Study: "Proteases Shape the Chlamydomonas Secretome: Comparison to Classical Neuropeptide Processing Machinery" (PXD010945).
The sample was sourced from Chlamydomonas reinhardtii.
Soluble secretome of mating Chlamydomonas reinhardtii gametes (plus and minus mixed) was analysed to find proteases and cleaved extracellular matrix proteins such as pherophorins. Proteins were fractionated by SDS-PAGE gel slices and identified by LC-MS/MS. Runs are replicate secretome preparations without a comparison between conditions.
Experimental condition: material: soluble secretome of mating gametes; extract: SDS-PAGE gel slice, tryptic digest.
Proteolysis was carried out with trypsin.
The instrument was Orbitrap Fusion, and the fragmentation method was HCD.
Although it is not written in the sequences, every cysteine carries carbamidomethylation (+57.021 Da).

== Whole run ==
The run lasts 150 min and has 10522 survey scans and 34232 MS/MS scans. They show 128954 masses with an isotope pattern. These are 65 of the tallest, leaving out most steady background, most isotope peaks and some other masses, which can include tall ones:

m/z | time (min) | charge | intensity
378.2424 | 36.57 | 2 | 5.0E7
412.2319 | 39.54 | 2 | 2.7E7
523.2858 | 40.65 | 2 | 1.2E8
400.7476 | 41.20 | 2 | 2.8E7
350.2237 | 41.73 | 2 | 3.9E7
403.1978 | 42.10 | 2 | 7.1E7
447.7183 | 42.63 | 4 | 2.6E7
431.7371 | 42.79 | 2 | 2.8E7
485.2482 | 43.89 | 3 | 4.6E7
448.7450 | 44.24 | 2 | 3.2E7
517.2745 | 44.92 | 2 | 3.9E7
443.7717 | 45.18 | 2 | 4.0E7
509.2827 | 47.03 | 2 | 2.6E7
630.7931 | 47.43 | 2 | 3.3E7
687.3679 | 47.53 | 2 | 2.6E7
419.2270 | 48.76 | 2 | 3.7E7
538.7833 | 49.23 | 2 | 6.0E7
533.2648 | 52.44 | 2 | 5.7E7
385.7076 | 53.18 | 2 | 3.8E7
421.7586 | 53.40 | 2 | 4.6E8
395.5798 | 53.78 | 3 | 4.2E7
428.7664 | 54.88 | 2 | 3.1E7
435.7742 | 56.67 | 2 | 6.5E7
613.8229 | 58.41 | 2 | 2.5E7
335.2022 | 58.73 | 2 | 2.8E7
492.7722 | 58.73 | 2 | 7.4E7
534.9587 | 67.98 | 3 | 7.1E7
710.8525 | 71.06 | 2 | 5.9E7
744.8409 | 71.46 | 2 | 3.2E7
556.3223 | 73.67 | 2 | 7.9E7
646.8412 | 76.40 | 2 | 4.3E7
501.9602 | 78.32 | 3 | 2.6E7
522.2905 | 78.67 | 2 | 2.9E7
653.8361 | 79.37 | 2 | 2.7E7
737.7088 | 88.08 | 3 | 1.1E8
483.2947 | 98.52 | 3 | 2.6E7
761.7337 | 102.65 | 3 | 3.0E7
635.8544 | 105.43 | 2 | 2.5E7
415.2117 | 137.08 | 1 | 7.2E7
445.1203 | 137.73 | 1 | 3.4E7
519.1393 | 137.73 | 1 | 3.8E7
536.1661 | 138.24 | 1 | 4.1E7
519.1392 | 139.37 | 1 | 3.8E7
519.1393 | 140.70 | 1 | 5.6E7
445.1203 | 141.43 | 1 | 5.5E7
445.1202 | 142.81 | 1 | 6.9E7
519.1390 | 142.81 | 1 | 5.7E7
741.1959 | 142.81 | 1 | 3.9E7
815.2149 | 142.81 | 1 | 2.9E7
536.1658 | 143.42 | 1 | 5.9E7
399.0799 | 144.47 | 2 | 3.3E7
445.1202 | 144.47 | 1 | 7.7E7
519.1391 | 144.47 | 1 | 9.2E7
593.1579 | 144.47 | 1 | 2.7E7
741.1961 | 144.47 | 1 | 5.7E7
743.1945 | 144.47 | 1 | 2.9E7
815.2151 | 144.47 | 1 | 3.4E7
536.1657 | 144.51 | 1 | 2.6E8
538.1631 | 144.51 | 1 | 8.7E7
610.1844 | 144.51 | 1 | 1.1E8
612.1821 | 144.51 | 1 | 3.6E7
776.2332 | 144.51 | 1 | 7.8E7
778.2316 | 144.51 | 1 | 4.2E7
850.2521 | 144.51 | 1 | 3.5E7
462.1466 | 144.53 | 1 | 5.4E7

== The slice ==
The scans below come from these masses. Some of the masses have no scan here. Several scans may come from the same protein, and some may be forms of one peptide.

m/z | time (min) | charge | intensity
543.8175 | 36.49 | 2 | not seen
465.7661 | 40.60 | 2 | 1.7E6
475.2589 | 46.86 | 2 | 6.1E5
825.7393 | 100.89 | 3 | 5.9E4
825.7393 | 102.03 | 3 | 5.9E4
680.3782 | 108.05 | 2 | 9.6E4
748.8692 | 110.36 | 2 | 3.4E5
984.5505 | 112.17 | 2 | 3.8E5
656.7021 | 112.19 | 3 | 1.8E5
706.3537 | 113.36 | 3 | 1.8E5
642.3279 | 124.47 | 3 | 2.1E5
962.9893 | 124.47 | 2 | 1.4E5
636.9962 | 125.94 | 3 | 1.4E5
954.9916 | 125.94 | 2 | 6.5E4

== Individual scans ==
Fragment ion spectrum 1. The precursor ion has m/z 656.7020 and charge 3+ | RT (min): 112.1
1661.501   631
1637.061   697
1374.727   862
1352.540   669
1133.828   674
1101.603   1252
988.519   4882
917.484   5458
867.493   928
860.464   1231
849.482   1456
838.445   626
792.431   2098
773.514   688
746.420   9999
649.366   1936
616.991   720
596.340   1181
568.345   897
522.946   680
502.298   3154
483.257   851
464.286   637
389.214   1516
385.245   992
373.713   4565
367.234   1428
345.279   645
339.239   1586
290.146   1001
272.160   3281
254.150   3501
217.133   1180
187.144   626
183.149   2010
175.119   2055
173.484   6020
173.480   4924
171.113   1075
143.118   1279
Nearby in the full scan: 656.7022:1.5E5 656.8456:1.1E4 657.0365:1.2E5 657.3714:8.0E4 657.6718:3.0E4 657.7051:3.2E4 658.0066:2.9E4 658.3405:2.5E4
Peptide matches:
#1 VATLPLGSGALAGNPFLVDR (confidence 99%)
Ions assigned:
* 143.118 = a_2
* 171.113 = b_2
* 175.119 = y_1
* 254.150 = b_3-H2O
* 272.160 = b_3
* 290.146 = y_2
* 367.234 = b_4-H2O
* 373.713 = y_6++
* 385.245 = b_4
* 389.214 = y_3
* 464.286 = b_5-H2O
* 483.257 = internal PLGSGA
* 502.298 = y_4
* 649.366 = y_5
* 746.420 = y_6
* 792.431 = y_16++
* 849.482 = b_10-H2O
* 860.464 = y_7
* 867.493 = b_10
* 917.484 = y_8
* 988.519 = y_9
* 1101.603 = y_10

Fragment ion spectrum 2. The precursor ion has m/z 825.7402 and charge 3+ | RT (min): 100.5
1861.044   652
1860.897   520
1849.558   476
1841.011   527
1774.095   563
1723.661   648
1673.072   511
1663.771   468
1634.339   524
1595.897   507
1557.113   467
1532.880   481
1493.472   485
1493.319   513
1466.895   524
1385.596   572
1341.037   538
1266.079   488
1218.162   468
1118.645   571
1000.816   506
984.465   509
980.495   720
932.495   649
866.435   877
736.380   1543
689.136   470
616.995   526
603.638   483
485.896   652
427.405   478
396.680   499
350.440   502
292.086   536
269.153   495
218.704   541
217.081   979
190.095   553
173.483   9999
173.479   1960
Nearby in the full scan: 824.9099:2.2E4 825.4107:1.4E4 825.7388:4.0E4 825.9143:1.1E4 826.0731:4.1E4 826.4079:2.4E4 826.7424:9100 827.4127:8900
Peptide matches:
#1 SEAEVEVLM(+15.99)PGFTHLQNAMTVR (confidence 60%)
Ions assigned:
* 217.081 = b_2
* 736.380 = y_13++
* 866.435 = y_15++
* 932.495 = y_8
* 980.495 = y_17++

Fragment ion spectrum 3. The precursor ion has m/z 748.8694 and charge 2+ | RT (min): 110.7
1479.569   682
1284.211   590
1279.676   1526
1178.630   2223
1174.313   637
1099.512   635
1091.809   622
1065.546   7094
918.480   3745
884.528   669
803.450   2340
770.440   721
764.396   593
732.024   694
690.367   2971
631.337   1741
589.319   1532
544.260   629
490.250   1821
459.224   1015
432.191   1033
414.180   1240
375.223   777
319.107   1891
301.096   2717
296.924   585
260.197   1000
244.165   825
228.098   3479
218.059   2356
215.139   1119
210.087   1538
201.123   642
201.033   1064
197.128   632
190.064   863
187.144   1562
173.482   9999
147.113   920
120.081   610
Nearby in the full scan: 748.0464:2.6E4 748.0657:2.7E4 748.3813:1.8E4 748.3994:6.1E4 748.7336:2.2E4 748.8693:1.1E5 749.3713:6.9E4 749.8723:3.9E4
Peptide matches:
#1 GCTLFDLTVDDLK (confidence 99%)
Ions assigned:
* 120.081 = F immonium
* 147.113 = y_1
* 187.144 = internal TL-CO
* 190.064 = a_2
* 197.128 = internal TL-H2O
* 201.123 = internal TV
* 215.139 = internal TL
* 218.059 = b_2
* 260.197 = y_2
* 301.096 = b_3-H2O
* 319.107 = b_3
* 375.223 = y_3
* 414.180 = b_4-H2O
* 432.191 = b_4
* 490.250 = y_4
* 589.319 = y_5
* 631.337 = y_11-H2O++
* 690.367 = y_6
* 803.450 = y_7
* 918.480 = y_8
* 1065.546 = y_9
* 1178.630 = y_10
* 1279.676 = y_11

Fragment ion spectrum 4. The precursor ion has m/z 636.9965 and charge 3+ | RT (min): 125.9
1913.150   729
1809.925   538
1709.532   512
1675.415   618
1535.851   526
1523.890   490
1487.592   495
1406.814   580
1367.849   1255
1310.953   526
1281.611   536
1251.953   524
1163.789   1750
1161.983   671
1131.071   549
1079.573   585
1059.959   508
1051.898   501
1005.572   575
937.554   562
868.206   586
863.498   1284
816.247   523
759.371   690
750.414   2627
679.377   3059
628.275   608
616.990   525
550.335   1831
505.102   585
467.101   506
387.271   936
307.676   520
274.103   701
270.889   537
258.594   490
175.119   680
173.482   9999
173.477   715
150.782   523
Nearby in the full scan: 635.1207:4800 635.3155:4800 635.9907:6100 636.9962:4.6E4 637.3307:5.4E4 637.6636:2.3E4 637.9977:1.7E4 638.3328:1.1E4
Peptide matches:
#1 AGLSADMLATDLAEYLVR (confidence 90%)
Ions assigned:
* 175.119 = y_1
* 274.103 = internal SAD
* 387.271 = y_3
* 550.335 = y_4
* 628.275 = b_7-H2O
* 679.377 = y_5
* 750.414 = y_6
* 759.371 = b_8
* 863.498 = y_7
* 1079.573 = y_9

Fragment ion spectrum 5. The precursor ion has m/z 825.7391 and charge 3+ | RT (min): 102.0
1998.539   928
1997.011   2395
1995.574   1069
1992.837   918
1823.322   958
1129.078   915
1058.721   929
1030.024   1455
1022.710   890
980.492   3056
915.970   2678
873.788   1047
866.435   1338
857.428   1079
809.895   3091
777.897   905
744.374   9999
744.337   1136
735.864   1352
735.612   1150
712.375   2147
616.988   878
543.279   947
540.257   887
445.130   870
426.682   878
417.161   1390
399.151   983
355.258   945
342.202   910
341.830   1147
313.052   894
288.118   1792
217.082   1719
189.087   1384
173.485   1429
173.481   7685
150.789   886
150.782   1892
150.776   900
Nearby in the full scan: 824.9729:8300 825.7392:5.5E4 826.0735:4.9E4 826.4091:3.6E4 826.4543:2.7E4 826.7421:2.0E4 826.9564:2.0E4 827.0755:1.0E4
Peptide matches:
#1 SEAEVEVLMPGFTHLQNAM(+15.99)TVR (confidence 90%)
Ions assigned:
* 189.087 = a_2
* 217.082 = b_2
* 288.118 = b_3
* 342.202 = internal EVL
* 399.151 = b_4-H2O
* 417.161 = b_4
* 540.257 = internal PGFTH
* 543.279 = y_9++
* 712.375 = y_13-CH4SO++
* 735.864 = y_13-NH3++
* 744.337 = b_7
* 744.374 = y_13++
* 777.897 = y_14-CH4SO++
* 809.895 = y_14++
* 857.428 = b_8
* 866.435 = y_15++
* 915.970 = y_16++
* 980.492 = y_17++
* 1030.024 = y_18++

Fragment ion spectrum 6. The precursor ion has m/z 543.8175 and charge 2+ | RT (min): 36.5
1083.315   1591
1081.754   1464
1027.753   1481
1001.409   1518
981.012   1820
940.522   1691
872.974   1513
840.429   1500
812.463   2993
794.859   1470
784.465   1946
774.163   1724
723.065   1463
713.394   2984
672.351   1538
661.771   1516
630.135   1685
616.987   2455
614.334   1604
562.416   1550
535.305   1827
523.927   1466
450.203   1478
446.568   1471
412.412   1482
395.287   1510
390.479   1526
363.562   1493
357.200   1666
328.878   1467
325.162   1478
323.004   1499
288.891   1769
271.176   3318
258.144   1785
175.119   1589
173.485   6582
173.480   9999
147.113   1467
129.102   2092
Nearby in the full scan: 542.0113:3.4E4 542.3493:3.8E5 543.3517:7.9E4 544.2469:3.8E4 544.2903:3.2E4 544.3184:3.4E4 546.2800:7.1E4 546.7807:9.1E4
Peptide matches:
#1 RSVLEQVQK (confidence 50%)
Ions assigned:
* 129.102 = y_1-H2O
* 147.113 = y_1
* 258.144 = y_2-NH3
* 357.200 = b_6++
* 535.305 = prec-NH3++
* 713.394 = b_6
* 784.465 = a_7
* 812.463 = b_7
* 940.522 = b_8

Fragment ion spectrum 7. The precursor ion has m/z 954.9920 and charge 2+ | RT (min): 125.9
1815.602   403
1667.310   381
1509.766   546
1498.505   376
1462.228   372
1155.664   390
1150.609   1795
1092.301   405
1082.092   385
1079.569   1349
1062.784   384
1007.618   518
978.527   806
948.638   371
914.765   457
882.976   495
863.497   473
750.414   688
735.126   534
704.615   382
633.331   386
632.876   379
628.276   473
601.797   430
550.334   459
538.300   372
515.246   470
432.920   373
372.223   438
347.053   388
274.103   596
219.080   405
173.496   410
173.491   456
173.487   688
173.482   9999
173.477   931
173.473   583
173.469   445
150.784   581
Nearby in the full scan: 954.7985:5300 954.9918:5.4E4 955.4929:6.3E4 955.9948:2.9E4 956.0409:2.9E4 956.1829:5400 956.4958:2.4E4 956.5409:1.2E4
Same neutral mass as scan 4, at another charge and at about the same time. The peaks in common include scan 4's y_4, y_6, y_7 and y_9.
Peptide matches:
#1 AGLSADMLATDLAEYLVR (confidence 90%)
Ions assigned:
* 274.103 = internal SAD
* 515.246 = b_6
* 550.334 = y_4
* 628.276 = b_7-H2O
* 750.414 = y_6
* 863.497 = y_7
* 978.527 = y_8
* 1079.569 = y_9
* 1150.609 = y_10
* 1509.766 = y_13

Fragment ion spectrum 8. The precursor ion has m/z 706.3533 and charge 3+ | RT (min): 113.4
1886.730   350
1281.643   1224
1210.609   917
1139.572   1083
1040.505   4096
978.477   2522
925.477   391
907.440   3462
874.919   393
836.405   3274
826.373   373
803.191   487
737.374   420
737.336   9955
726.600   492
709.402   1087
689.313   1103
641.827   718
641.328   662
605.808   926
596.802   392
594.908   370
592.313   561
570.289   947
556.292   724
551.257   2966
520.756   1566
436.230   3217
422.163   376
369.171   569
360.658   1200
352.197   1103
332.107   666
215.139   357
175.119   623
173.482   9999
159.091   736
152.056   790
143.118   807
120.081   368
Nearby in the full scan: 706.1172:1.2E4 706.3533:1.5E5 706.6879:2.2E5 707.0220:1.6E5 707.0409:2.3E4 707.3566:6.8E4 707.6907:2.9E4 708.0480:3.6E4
Peptide matches:
#1 TIHPLFTDDVAAVWDFNR (confidence 99%)
Ions assigned:
* 120.081 = F immonium
* 159.091 = W immonium
* 175.119 = y_1
* 215.139 = b_2
* 332.107 = internal TDD
* 352.197 = b_3
* 360.658 = y_5-NH3++
* 369.171 = y_5++
* 436.230 = y_3
* 520.756 = b_9++
* 551.257 = y_4
* 570.289 = b_10++
* 605.808 = b_11++
* 641.328 = b_12++
* 641.827 = b_12++ isotope
* 689.313 = internal PLFTDD
* 709.402 = b_6
* 737.336 = y_5
* 836.405 = y_6
* 874.919 = y_15-NH3++
* 907.440 = y_7
* 925.477 = b_8
* 978.477 = y_8
* 1040.505 = b_9
* 1139.572 = b_10
* 1210.609 = b_11
* 1281.643 = b_12

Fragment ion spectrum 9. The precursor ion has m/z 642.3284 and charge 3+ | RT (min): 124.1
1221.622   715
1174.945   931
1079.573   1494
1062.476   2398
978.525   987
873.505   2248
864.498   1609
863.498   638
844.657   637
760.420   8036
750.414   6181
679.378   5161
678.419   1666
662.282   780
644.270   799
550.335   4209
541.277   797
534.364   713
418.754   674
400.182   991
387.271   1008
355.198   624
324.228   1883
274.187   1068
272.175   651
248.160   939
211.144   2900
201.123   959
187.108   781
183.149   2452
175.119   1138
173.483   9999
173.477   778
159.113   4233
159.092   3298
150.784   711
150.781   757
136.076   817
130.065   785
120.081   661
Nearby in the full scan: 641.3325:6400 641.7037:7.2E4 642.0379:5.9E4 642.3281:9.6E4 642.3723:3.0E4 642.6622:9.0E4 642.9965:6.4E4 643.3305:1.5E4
Relative to scan 7, the neutral mass is about 15.99 Da heavier. Shared peaks include that scan's y_4, y_6, y_7, y_8 and y_9.
Peptide matches:
#1 AGLSADM(+15.99)LATDLAEYLVR (confidence 99%)
Ions assigned:
* 136.076 = Y immonium
* 175.119 = y_1
* 274.187 = y_2
* 387.271 = y_3
* 550.335 = y_4
* 644.270 = b_7-H2O
* 662.282 = b_7
* 679.378 = y_5
* 750.414 = y_6
* 863.498 = y_7
* 978.525 = y_8
* 1062.476 = b_11
* 1079.573 = y_9

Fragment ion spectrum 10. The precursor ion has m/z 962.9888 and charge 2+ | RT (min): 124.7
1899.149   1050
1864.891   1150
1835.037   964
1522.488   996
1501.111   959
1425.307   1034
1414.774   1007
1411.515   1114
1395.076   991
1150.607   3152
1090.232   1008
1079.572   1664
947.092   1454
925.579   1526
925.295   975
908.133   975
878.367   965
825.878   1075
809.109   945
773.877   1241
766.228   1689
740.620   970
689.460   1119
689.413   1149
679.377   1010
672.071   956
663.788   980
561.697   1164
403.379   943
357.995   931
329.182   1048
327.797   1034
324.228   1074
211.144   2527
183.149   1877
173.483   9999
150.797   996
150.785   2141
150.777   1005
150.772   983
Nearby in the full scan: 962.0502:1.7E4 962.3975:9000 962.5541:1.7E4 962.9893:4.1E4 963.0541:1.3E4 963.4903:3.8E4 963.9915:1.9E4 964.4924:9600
Peptide matches:
#1 AGLSADM(+15.99)LATDLAEYLVR (confidence 60%)
Ions assigned:
* 329.182 = b_4
* 679.377 = y_5
* 1079.572 = y_9
* 1150.607 = y_10

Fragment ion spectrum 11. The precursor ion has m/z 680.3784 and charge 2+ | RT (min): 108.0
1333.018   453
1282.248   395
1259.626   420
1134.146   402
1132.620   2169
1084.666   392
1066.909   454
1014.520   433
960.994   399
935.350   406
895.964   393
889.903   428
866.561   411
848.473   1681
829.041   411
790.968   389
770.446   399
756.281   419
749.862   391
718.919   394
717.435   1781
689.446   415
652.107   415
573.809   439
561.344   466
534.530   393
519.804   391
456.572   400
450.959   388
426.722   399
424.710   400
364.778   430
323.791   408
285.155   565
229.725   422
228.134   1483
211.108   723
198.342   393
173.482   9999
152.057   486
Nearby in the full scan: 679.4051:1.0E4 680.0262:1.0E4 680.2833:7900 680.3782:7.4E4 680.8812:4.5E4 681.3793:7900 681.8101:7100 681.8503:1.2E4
Peptide matches:
#1 VQGNLMGVMAVLK (confidence 90%)
Ions assigned:
* 211.108 = b_2-NH3
* 228.134 = b_2
* 285.155 = b_3
* 561.344 = y_5
* 717.435 = y_7
* 848.473 = y_8
* 1132.620 = y_11

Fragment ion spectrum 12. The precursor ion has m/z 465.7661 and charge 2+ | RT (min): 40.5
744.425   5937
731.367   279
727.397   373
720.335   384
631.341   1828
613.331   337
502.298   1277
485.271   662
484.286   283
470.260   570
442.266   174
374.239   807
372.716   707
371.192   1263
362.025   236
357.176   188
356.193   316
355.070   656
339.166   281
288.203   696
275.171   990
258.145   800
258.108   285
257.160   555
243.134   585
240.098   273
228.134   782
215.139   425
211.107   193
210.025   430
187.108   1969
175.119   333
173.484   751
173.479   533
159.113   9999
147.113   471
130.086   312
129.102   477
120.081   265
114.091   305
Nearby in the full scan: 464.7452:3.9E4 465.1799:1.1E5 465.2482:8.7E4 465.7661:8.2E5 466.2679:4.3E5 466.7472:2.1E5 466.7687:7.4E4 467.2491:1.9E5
Peptide matches:
#1 SVLEQVQK (confidence 99%)
Ions assigned:
* 129.102 = y_1-H2O
* 130.086 = y_1-NH3
* 147.113 = y_1
* 159.113 = a_2
* 187.108 = b_2
* 215.139 = internal LE-CO
* 228.134 = internal QV
* 240.098 = internal EQ-H2O
* 243.134 = internal LE
* 257.160 = y_2-H2O
* 258.108 = internal EQ
* 258.145 = y_2-NH3
* 275.171 = y_2
* 339.166 = internal EQV-H2O
* 356.193 = internal QVQ
* 357.176 = internal EQV
* 371.192 = internal LEQ
* 372.716 = y_6++
* 374.239 = y_3
* 470.260 = internal VLEQ
* 484.286 = y_4-H2O
* 485.271 = y_4-NH3
* 502.298 = y_4
* 613.331 = y_5-H2O
* 631.341 = y_5
* 727.397 = y_6-NH3
* 744.425 = y_6

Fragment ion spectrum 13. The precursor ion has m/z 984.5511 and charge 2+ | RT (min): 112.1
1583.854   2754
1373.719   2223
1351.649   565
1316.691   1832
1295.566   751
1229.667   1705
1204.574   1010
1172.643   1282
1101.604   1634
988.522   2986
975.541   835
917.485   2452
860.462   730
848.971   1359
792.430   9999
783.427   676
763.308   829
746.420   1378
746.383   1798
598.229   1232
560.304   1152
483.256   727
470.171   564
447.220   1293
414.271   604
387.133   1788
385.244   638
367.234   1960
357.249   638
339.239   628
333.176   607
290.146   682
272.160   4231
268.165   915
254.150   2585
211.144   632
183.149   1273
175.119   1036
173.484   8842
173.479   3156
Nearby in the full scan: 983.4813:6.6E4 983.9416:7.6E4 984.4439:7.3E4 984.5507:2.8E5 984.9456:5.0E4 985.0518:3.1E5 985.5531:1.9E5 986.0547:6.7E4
Same neutral mass as scan 1, at another charge and at about the same time. The peaks in common include that scan's y_1, y_2, y_6, y_7, y_8, y_9, y_10 and y_16++.
Peptide matches:
#1 VATLPLGSGALAGNPFLVDR (confidence 99%)
Ions assigned:
* 175.119 = y_1
* 183.149 = internal LP-CO
* 211.144 = internal LP
* 254.150 = b_3-H2O
* 268.165 = internal PLG
* 272.160 = b_3
* 290.146 = y_2
* 357.249 = a_4
* 367.234 = b_4-H2O
* 385.244 = b_4
* 483.256 = internal PLGSGA
* 746.420 = y_6
* 783.427 = y_16-H2O++
* 792.430 = y_16++
* 848.971 = y_17++
* 860.462 = y_7
* 917.485 = y_8
* 975.541 = prec-H2O++
* 988.522 = y_9
* 1101.604 = y_10
* 1172.643 = y_11
* 1229.667 = y_12
* 1316.691 = y_13
* 1373.719 = y_14
* 1583.854 = y_16

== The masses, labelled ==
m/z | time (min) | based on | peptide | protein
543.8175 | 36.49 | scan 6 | RSVLEQVQK (uncertain) | ARG7, if the peptide is right
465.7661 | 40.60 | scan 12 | SVLEQVQK | ARG7
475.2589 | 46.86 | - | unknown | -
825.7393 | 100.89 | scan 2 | SEAEVEVLM(+15.99)PGFTHLQNAMTVR (uncertain) | ARG7, if the peptide is right
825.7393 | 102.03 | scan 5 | SEAEVEVLMPGFTHLQNAM(+15.99)TVR | ARG7
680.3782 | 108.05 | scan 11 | VQGNLMGVMAVLK | ARG7
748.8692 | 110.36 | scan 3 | GCTLFDLTVDDLK | ARG7
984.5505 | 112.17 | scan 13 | VATLPLGSGALAGNPFLVDR | ARG7
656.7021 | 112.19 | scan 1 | VATLPLGSGALAGNPFLVDR | ARG7
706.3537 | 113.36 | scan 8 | TIHPLFTDDVAAVWDFNR | ARG7
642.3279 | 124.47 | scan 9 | AGLSADM(+15.99)LATDLAEYLVR | ARG7
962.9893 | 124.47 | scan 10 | AGLSADM(+15.99)LATDLAEYLVR (uncertain) | ARG7, if the peptide is right
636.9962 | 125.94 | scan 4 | AGLSADMLATDLAEYLVR | ARG7
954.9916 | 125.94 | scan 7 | AGLSADMLATDLAEYLVR | ARG7

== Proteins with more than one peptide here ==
- Scans 1, 3, 4, 5, 7, 8, 9, 11, 12 and 13: 7 peptides of Argininosuccinate lyase (ARG7, P22675). These scans cover residues 154-175, 201-220, 311-323, 370-387, 410-440 and 455-462 of its 473 residues. Scans 2, 6 and 10 may belong here too.